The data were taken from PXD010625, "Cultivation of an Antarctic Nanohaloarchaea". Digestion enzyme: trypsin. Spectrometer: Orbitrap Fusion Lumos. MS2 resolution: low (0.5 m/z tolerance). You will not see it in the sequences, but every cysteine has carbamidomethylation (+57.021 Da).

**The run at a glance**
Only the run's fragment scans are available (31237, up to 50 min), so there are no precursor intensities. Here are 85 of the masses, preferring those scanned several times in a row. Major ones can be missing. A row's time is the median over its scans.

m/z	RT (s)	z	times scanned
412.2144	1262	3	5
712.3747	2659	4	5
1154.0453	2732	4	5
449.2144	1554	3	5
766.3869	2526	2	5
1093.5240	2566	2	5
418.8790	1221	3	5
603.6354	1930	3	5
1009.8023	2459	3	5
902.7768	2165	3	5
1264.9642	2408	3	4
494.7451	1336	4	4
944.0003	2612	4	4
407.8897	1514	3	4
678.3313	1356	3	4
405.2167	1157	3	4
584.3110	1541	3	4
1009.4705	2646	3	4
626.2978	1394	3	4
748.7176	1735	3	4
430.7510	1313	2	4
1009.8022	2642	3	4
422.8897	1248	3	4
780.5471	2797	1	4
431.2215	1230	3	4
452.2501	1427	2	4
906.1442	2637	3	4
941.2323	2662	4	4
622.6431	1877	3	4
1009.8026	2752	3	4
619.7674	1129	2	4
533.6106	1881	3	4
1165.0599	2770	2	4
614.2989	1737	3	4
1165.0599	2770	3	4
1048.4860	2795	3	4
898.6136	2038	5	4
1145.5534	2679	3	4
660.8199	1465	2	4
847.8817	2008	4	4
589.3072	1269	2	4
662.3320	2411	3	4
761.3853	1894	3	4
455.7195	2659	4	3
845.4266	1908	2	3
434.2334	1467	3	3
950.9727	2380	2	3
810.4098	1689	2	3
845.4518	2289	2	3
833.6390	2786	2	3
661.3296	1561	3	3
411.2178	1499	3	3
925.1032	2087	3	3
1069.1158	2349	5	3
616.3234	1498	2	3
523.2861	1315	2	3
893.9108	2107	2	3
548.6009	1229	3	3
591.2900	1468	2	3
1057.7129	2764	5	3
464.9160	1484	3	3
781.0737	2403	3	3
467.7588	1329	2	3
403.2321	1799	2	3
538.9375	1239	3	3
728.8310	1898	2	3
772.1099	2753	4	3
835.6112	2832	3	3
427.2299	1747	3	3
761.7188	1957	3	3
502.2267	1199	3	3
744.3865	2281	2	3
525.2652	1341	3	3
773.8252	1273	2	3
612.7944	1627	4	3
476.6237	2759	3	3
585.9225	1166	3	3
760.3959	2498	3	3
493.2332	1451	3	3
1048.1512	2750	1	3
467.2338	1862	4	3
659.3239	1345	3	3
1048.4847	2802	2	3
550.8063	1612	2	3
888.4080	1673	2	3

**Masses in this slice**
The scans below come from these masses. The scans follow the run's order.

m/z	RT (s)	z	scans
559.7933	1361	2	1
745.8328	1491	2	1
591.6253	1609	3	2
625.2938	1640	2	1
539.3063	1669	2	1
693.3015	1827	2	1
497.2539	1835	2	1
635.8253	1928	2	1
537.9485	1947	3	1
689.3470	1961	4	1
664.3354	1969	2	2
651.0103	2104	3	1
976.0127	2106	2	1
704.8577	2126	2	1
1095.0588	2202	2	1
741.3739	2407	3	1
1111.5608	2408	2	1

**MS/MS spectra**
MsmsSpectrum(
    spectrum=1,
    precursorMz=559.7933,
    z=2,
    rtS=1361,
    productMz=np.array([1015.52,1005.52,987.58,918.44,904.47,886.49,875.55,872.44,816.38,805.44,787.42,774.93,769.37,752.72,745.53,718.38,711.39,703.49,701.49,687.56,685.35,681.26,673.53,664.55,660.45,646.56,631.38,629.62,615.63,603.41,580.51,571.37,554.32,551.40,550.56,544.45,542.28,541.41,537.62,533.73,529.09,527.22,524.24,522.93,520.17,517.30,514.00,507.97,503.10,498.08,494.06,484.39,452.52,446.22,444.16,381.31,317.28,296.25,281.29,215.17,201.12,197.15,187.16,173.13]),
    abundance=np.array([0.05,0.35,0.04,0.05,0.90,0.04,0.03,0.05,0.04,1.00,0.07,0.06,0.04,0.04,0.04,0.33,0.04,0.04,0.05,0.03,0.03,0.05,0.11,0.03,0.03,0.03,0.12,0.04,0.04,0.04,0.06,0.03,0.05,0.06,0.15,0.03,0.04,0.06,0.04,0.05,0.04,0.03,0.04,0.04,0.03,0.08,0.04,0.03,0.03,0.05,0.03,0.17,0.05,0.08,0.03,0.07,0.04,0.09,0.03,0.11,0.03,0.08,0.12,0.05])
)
Assignments:
317.28  y(3)+
446.22  y(4)+
517.30  y(5)+
631.38  y(6)+
718.38  y(7)+
805.44  y(8)+
904.47  y(9)+
1005.52  y(10)+
215.17  b(2)+
673.53  b(7)+
787.42  y(8)-H2O+
886.49  y(9)-H2O+
987.58  y(10)-H2O+
197.15  b(2)-H2O+
296.25  b(3)-H2O+
187.16  a(2)+
550.56  p-H2O++
Likeliest peptide: ITVSSNAEAAR
Confidence: 0.99

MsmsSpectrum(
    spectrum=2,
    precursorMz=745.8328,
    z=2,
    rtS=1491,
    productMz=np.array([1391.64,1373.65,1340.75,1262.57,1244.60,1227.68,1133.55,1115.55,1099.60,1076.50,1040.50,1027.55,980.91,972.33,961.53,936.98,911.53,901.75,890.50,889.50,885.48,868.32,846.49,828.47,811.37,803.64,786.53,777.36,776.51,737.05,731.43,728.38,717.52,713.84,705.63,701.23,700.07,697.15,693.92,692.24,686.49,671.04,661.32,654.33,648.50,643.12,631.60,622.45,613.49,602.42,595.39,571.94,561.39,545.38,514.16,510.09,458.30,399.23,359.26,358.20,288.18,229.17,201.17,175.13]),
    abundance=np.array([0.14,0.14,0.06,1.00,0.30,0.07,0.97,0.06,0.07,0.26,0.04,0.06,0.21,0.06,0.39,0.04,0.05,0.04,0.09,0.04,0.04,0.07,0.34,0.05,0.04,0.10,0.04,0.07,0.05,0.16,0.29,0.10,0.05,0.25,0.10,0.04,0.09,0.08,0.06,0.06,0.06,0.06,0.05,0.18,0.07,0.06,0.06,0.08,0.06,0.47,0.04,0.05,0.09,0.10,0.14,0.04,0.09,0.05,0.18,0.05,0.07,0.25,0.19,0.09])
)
Assignments:
175.13  y(1)+
288.18  y(2)+
359.26  y(3)+
458.30  y(4)+
545.38  y(5)+
602.42  y(6)+
731.43  y(7)+
846.49  y(8)+
961.53  y(9)+
1076.50  y(10)+
1133.55  y(11)+
1262.57  y(12)+
1391.64  y(13)+
229.17  b(2)+
358.20  b(3)+
828.47  y(8)-H2O+
1115.55  y(11)-H2O+
1244.60  y(12)-H2O+
1373.65  y(13)-H2O+
201.17  a(2)+
737.05  p-H2O++
Likeliest peptide: VEEGDDDEGSVAIR
Confidence: 0.99

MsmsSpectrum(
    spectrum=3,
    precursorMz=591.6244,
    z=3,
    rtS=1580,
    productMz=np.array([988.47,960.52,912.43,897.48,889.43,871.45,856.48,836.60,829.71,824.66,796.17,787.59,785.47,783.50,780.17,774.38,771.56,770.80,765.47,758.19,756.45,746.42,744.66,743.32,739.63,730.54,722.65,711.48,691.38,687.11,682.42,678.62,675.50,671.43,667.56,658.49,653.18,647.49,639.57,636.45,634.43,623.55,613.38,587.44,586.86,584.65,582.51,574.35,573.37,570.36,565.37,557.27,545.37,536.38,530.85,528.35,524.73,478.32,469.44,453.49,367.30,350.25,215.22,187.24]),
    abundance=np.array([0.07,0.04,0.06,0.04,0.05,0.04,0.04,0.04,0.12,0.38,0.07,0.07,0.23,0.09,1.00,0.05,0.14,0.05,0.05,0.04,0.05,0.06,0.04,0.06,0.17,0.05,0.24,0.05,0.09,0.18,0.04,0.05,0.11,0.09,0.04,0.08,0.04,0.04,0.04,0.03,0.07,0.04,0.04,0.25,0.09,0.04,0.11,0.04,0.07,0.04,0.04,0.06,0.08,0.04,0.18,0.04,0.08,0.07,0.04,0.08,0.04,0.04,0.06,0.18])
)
Assignments:
587.44  y(5)+
785.47  y(7)+
658.49  y(11)++
687.11  y(12)++
722.65  y(13)++
780.17  y(14)++
836.60  y(15)++
215.22  b(2)+
573.37  b(6)+
889.43  b(8)+
988.47  b(9)+
570.36  y(5)-NH3+
671.43  y(6)-NH3+
711.48  b(7)-H2O+
187.24  a(2)+
545.37  a(6)+
Likeliest peptide: TIDAGDRCVPTPESVR
Confidence: 0.99

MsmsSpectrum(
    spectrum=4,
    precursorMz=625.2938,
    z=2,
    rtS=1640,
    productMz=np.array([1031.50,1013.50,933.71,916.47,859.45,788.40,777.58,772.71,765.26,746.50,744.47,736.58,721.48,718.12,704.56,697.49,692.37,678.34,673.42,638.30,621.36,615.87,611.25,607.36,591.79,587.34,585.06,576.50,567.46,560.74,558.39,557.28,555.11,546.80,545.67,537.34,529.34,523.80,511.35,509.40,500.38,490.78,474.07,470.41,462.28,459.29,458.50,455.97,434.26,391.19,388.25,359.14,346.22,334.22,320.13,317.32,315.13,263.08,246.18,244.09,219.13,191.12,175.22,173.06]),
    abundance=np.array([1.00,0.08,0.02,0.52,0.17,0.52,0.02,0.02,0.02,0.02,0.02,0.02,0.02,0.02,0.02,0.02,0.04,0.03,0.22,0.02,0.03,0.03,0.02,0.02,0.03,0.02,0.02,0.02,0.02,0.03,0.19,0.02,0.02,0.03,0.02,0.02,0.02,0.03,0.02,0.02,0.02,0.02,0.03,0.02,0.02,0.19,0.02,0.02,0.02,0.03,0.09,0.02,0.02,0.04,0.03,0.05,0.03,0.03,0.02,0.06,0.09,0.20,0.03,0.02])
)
Assignments:
175.22  y(1)+
246.18  y(2)+
317.32  y(3)+
388.25  y(4)+
459.29  y(5)+
558.39  y(6)+
673.42  y(7)+
788.40  y(8)+
859.45  y(9)+
916.47  y(10)+
1031.50  y(11)+
219.13  b(2)+
334.22  b(3)+
391.19  b(4)+
692.37  b(7)+
1013.50  y(11)-H2O+
191.12  a(2)+
Likeliest peptide: AFDGADDVAAAAR
Confidence: 0.99

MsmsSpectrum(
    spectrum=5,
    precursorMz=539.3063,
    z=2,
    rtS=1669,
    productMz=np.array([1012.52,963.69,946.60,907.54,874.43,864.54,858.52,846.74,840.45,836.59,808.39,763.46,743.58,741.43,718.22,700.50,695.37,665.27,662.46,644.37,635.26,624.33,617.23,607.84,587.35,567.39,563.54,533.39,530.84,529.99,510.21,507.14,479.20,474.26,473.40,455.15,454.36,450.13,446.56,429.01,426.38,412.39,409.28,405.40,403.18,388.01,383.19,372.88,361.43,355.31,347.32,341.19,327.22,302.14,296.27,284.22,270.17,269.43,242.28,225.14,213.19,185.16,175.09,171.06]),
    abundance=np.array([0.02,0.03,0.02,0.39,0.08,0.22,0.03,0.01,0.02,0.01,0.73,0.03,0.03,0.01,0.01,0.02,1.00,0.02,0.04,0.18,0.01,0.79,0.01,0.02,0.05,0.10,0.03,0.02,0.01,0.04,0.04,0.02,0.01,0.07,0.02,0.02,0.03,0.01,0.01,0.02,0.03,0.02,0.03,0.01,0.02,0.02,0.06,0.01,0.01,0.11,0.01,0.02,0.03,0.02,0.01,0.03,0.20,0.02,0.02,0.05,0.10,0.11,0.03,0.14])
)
Assignments:
175.09  y(1)+
510.21  y(4)+
567.39  y(5)+
284.22  y(5)++
624.33  y(6)+
695.37  y(7)+
808.39  y(8)+
907.54  y(9)+
171.06  b(2)+
270.17  b(3)+
383.19  b(4)+
355.31  a(4)+
426.38  a(5)+
Likeliest peptide: AVVLAGGYATR
Confidence: 0.99

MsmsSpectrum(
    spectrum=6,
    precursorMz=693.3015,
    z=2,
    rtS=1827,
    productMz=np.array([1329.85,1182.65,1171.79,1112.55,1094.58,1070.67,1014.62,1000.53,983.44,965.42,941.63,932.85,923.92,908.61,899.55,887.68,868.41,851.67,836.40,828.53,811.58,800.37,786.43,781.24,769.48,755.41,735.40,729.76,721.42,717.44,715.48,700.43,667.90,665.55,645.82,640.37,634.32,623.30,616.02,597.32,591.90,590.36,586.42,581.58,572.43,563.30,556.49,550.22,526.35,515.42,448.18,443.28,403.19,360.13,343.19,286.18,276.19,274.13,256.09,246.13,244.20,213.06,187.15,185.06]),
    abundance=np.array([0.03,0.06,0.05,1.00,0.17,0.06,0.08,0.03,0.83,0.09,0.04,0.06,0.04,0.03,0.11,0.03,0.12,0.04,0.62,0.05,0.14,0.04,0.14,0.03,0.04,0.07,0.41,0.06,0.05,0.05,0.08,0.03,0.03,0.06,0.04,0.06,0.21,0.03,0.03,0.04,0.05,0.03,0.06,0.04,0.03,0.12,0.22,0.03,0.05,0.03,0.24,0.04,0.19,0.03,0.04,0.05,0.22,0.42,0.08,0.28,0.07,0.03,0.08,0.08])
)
Assignments:
276.19  y(2)+
448.18  y(4)+
563.30  y(5)+
634.32  y(6)+
735.40  y(7)+
836.40  y(8)+
983.44  y(9)+
1112.55  y(10)+
274.13  b(2)+
403.19  b(3)+
550.22  b(4)+
717.44  y(7)-H2O+
965.42  y(9)-H2O+
1094.58  y(10)-H2O+
256.09  b(2)-H2O+
246.13  a(2)+
623.30  a(5)+
Likeliest peptide: SWEFTTADGDTR
Confidence: 0.99

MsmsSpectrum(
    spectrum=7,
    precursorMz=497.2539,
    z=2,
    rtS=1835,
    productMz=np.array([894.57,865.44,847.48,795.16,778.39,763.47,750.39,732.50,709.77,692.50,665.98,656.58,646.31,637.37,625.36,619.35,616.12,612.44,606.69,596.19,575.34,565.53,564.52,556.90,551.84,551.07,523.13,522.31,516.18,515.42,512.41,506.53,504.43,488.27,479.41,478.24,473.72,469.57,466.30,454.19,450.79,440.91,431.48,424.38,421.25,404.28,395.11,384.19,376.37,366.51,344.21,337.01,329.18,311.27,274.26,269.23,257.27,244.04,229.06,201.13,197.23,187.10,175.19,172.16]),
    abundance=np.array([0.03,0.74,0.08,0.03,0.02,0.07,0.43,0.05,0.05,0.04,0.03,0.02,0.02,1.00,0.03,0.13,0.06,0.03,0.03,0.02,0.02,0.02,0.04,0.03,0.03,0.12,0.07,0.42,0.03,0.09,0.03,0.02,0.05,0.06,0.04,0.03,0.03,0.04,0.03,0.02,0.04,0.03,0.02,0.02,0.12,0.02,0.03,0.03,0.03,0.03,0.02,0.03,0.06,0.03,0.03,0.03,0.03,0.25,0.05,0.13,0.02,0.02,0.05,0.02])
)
Assignments:
175.19  y(1)+
274.26  y(2)+
421.25  y(3)+
522.31  y(4)+
637.37  y(5)+
750.39  y(6)+
865.44  y(7)+
244.04  b(3)+
619.35  y(5)-H2O+
847.48  y(7)-H2O+
454.19  b(5)-H2O+
329.18  a(4)+
523.13  y(4)+ iso1
Likeliest peptide: GADLDTFVR
Confidence: 0.99

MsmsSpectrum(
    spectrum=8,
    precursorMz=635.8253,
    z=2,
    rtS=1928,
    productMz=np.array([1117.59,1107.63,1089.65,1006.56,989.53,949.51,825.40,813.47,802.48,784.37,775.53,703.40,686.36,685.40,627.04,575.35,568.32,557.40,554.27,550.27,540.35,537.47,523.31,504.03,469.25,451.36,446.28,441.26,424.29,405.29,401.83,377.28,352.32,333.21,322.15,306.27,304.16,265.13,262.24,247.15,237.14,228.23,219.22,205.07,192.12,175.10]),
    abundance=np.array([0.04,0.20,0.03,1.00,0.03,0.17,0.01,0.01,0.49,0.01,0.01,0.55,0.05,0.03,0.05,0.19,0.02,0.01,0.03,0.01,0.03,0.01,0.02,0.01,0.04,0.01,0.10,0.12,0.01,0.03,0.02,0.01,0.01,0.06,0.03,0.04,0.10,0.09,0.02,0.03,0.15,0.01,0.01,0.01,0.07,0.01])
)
Assignments:
175.10  y(1)+
333.21  y(3)+
446.28  y(4)+
575.35  y(5)+
703.40  y(6)+
802.48  y(7)+
949.51  y(8)+
1006.56  y(9)+
1107.63  y(10)+
554.27  y(10)++
265.13  b(2)+
322.15  b(3)+
469.25  b(4)+
568.32  b(5)+
825.40  b(7)+
685.40  y(6)-H2O+
686.36  y(6)-NH3+
989.53  y(9)-NH3+
1089.65  y(10)-H2O+
247.15  b(2)-H2O+
304.16  b(3)-H2O+
550.27  b(5)-H2O+
237.14  a(2)+
441.26  a(4)+
540.35  a(5)+
627.04  p-H2O++
Likeliest peptide: YTGFVQEIASR
Confidence: 0.99

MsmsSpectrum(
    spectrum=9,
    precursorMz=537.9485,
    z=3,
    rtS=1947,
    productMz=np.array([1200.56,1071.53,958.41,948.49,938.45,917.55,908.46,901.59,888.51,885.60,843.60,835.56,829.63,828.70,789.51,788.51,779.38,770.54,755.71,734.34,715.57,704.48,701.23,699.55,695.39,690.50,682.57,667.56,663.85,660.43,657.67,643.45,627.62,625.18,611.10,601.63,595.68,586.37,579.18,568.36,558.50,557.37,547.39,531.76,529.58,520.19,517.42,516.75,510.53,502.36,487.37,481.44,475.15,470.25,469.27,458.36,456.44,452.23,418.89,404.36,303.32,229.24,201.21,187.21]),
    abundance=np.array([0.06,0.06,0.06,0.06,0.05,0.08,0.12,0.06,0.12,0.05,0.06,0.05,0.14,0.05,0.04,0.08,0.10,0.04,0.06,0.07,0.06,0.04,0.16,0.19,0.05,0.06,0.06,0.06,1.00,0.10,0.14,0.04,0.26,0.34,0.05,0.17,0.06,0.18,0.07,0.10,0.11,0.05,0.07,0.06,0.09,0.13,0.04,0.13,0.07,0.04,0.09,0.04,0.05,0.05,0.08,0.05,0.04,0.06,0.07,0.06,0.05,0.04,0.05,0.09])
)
Assignments:
404.36  y(4)+
517.42  y(5)+
779.38  y(7)+
908.46  y(8)+
699.55  y(12)++
458.36  b(4)+
557.37  b(5)+
704.48  b(6)+
948.49  b(8)+
187.21  a(2)+
Likeliest peptide: TLKDVM(+15.99)EDFLVASK
Confidence: 0.85

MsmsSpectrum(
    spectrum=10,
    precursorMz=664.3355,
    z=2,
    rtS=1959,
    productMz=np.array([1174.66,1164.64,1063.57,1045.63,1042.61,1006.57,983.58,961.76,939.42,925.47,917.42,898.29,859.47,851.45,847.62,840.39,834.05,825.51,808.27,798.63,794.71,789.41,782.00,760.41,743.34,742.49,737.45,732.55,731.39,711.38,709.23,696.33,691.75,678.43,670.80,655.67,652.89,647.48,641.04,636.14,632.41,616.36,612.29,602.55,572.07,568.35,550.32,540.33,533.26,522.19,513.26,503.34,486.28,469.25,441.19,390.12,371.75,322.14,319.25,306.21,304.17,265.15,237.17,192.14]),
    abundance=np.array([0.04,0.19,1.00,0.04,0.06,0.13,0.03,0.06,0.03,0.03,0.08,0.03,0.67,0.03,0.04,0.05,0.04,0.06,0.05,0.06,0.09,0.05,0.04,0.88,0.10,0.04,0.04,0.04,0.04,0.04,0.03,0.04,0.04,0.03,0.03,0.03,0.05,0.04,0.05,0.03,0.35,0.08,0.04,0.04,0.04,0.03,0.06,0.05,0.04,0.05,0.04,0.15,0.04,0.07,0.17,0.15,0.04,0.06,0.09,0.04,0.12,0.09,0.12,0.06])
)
Assignments: no ion series assigned
Likeliest peptide: not identified

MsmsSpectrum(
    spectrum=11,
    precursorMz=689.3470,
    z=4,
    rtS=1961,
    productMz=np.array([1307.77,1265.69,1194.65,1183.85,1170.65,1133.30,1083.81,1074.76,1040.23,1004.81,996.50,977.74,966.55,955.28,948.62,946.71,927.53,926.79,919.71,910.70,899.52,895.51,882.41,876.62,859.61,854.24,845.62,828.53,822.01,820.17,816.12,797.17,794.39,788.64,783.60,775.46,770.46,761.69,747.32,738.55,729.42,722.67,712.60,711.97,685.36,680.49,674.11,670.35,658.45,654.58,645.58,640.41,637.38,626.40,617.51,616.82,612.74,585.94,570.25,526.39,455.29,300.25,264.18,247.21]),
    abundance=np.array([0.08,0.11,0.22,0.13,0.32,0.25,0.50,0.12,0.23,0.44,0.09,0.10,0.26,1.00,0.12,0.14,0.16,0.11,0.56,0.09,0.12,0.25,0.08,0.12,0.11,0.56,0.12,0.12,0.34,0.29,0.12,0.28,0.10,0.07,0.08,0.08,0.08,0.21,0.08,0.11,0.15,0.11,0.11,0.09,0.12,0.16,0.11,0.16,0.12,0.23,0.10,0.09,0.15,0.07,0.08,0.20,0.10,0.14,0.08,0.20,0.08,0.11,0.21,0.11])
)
Assignments:
526.39  y(5)+
926.79  y(10)+
1170.65  y(12)+
585.94  y(12)++
1307.77  y(13)+
711.97  y(14)++
761.69  y(15)++
797.17  y(16)++
854.24  y(17)++
919.71  y(18)++
955.28  y(19)++
1004.81  y(20)++
670.35  y(20)+++
1040.23  y(21)++
1083.81  y(22)++
1133.30  y(23)++
1183.85  y(24)++
822.01  y(25)+++
747.32  b(7)+
617.51  b(12)++
645.58  y(13)-H2O++
910.70  y(18)-H2O++
1074.76  y(22)-H2O++
729.42  b(7)-H2O+
828.53  b(8)-H2O+
899.52  b(9)-H2O+
637.38  y(19)+++ or y(6)-NH3+
654.58  y(6)+ or y(13)++
Likeliest peptide: QYPTVSAVAMNAVDHPFGGSAKPGQPK
Confidence: 0.99

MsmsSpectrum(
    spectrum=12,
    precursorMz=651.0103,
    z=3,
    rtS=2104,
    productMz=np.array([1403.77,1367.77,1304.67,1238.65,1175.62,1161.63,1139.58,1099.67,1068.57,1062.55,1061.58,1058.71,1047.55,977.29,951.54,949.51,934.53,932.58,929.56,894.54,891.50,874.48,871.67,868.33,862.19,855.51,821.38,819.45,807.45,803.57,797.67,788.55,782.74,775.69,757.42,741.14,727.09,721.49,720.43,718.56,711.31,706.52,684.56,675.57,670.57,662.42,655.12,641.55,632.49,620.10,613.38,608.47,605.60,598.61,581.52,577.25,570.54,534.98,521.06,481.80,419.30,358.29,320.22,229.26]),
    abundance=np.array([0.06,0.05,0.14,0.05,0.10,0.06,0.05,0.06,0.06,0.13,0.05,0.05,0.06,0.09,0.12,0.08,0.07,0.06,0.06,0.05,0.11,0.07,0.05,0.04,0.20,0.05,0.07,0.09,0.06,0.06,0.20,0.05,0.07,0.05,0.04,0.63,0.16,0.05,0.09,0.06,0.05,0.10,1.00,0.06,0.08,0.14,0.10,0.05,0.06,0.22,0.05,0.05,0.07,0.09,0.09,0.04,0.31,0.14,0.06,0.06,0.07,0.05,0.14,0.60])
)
Assignments:
229.26  y(2)+
358.29  y(3)+
320.22  b(3)+
419.30  b(4)+
662.42  b(6)+
874.48  b(8)+
1068.57  b(10)+
534.98  b(10)++
1139.58  b(11)+
570.54  b(11)++
1238.65  b(12)+
620.10  b(12)++
1367.77  b(13)+
684.56  b(13)++
741.14  b(14)++
797.67  b(15)++
862.19  b(16)++
Likeliest peptide: TAFVKDPDGHAVELIEPL
Confidence: 0.99

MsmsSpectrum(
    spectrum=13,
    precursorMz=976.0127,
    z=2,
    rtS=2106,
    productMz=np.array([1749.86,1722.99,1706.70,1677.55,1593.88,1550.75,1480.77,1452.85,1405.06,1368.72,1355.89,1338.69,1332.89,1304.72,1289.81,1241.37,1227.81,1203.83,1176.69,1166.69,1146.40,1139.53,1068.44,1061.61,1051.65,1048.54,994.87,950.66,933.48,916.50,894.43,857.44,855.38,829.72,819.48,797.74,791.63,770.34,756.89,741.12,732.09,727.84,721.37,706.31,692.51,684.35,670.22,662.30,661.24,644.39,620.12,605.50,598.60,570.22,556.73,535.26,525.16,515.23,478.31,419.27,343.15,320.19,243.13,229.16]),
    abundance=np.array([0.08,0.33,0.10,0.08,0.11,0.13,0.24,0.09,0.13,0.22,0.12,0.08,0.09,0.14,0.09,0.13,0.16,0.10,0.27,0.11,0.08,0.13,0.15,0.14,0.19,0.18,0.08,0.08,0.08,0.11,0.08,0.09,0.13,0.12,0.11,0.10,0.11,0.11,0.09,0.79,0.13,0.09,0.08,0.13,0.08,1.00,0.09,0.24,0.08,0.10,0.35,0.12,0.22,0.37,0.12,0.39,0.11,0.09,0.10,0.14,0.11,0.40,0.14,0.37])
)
The same neutral mass as scan 12, at another charge and at about the same time. Recurring here: scan 12's b(10)+, b(11)+, b(11)++, b(12)++, b(13)++, b(14)++, b(15)++ and y(2)+.
Assignments:
229.16  y(2)+
1289.81  y(12)+
320.19  b(3)+
419.27  b(4)+
662.30  b(6)+
1068.44  b(10)+
1139.53  b(11)+
570.22  b(11)++
620.12  b(12)++
684.35  b(13)++
1480.77  b(14)+
741.12  b(14)++
1593.88  b(15)+
797.74  b(15)++
1722.99  b(16)+
644.39  b(6)-H2O+
857.44  b(8)-NH3+
1051.65  b(10)-NH3+
Likeliest peptide: TAFVKDPDGHAVELIEPL
Confidence: 0.99

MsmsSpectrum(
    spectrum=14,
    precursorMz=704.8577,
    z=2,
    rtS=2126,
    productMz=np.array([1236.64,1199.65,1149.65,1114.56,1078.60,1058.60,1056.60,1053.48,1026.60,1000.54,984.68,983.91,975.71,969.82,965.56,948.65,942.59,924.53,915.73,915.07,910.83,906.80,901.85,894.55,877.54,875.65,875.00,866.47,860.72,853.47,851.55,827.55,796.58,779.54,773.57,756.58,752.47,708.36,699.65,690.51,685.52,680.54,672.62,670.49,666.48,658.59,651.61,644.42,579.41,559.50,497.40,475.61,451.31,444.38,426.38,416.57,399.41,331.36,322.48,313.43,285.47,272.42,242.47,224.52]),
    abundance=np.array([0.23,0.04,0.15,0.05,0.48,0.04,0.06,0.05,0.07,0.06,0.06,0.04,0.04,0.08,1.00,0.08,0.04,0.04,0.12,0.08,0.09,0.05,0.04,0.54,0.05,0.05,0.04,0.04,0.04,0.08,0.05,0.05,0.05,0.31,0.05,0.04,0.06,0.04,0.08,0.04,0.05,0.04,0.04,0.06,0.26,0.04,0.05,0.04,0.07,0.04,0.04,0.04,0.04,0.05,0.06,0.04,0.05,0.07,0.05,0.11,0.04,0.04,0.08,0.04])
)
Assignments:
451.31  y(3)+
579.41  y(4)+
666.48  y(5)+
779.54  y(6)+
894.55  y(7)+
965.56  y(8)+
1078.60  y(9)+
1149.65  y(10)+
1236.64  y(11)+
331.36  b(4)+
444.38  b(5)+
877.54  y(7)-NH3+
948.65  y(8)-NH3+
313.43  b(4)-H2O+
426.38  b(5)-H2O+
497.40  b(6)-H2O+
Likeliest peptide: ATSALADLSQEFR
Confidence: 0.99

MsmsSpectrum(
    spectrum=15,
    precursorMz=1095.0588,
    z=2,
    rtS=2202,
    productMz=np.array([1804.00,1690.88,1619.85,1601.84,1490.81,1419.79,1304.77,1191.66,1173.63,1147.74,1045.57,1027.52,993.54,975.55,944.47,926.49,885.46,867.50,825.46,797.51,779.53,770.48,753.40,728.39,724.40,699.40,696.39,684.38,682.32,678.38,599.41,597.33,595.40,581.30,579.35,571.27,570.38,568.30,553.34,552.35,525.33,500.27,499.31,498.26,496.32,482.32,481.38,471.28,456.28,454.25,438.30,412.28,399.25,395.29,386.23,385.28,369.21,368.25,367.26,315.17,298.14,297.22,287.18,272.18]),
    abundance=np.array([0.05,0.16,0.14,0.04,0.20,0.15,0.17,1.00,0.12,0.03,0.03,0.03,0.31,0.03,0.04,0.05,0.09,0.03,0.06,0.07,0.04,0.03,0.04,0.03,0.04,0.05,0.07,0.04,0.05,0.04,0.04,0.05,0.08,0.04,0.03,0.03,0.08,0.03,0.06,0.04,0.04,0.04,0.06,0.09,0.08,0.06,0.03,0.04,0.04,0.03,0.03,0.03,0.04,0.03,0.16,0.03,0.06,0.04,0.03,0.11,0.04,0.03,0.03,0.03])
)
Assignments:
395.29  y(3)+
496.32  y(4)+
595.40  y(5)+
724.40  y(6)+
825.46  y(7)+
993.54  y(9)+
1191.66  y(11)+
1304.77  y(12)+
1419.79  y(13)+
1490.81  y(14)+
1619.85  y(15)+
1690.88  y(16)+
1804.00  y(17)+
315.17  b(3)+
386.23  b(4)+
499.31  b(5)+
570.38  b(6)+
699.40  b(7)+
770.48  b(8)+
885.46  b(9)+
975.55  y(9)-H2O+
1173.63  y(11)-H2O+
1601.84  y(15)-H2O+
297.22  b(3)-H2O+
298.14  b(3)-NH3+
368.25  b(4)-H2O+
369.21  b(4)-NH3+
481.38  b(5)-H2O+
482.32  b(5)-NH3+
552.35  b(6)-H2O+
553.34  b(6)-NH3+
682.32  b(7)-NH3+
753.40  b(8)-NH3+
867.50  b(9)-H2O+
287.18  a(3)+
471.28  a(5)+
571.27  b(6)+ iso1
Likeliest peptide: NSLALAEADIPTPATEVTFTK
Confidence: 0.90

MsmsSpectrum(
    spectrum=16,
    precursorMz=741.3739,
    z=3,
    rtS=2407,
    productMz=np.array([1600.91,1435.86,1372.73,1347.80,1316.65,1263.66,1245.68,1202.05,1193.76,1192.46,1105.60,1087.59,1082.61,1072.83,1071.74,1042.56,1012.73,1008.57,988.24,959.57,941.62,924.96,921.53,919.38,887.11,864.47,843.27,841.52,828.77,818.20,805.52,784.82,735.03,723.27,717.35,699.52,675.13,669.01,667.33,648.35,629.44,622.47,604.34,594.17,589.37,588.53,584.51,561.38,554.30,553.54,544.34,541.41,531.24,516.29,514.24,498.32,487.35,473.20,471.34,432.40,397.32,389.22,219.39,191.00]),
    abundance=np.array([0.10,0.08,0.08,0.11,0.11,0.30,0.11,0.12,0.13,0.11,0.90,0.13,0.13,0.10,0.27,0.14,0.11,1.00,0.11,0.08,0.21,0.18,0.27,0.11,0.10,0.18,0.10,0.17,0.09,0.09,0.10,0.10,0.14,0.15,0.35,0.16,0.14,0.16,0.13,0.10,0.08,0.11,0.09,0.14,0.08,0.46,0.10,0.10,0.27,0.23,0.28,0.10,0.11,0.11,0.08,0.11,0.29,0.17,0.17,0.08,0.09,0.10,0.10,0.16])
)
Assignments:
487.35  y(4)+
588.53  y(5)+
717.35  y(6)+
864.47  y(7)+
921.53  y(8)+
1008.57  y(9)+
1105.60  y(10)+
553.54  y(10)++
1263.66  y(12)+
1435.86  y(14)+
561.38  b(5)+
959.57  b(9)+
818.20  b(16)++
1087.59  y(10)-H2O+
1245.68  y(12)-H2O+
841.52  b(8)-NH3+
941.62  b(9)-H2O+
544.34  b(5)-NH3+ or y(10)-H2O++
589.37  y(5)+ iso1
Likeliest peptide: AFLNDLLATASPSGFETPSQR
Confidence: 0.99

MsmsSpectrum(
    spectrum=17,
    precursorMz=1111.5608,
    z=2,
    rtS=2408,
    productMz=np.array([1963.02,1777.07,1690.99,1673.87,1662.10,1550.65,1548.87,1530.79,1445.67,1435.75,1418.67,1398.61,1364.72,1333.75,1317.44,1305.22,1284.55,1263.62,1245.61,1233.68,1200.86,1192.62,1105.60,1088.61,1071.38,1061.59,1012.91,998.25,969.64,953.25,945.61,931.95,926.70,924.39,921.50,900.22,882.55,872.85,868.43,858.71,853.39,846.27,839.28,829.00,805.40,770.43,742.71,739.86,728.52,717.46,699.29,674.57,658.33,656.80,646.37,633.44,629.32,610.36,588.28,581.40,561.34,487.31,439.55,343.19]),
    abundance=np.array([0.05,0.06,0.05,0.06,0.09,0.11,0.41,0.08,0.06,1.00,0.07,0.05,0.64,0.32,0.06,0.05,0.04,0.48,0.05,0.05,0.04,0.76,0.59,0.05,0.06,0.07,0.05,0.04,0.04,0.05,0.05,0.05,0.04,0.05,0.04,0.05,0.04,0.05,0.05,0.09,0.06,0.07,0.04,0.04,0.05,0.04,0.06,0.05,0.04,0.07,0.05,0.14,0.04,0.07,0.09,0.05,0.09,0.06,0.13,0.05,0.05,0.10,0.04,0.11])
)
The same neutral mass as scan 16, in a different charge state and at about the same time. The peaks in common include scan 16's b(5)+, y(4)+, y(5)+, y(6)+, y(8)+, y(10)+, y(12)+ and y(14)+.
Assignments:
487.31  y(4)+
588.28  y(5)+
717.46  y(6)+
921.50  y(8)+
1105.60  y(10)+
1192.62  y(11)+
1263.62  y(12)+
1364.72  y(13)+
1435.75  y(14)+
1548.87  y(15)+
1662.10  y(16)+
1777.07  y(17)+
561.34  b(5)+
674.57  b(6)+
858.71  b(8)+
1088.61  y(10)-NH3+
1245.61  y(12)-H2O+
1418.67  y(14)-NH3+
1530.79  y(15)-H2O+
770.43  b(7)-NH3+
646.37  a(6)+
Likeliest peptide: AFLNDLLATASPSGFETPSQR
Confidence: 0.99

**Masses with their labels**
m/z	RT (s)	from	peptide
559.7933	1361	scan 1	ITVSSNAEAAR
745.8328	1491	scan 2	VEEGDDDEGSVAIR
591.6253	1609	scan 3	TIDAGDRCVPTPESVR
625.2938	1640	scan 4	AFDGADDVAAAAR
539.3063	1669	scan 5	AVVLAGGYATR
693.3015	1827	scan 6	SWEFTTADGDTR
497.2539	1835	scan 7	GADLDTFVR
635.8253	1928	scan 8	YTGFVQEIASR
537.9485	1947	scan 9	TLKDVM(+15.99)EDFLVASK
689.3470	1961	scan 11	QYPTVSAVAMNAVDHPFGGSAKPGQPK
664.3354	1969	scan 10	unlabelled
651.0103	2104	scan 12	TAFVKDPDGHAVELIEPL
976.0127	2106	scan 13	TAFVKDPDGHAVELIEPL
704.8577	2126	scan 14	ATSALADLSQEFR
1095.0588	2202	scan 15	NSLALAEADIPTPATEVTFTK
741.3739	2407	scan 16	AFLNDLLATASPSGFETPSQR
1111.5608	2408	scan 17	AFLNDLLATASPSGFETPSQR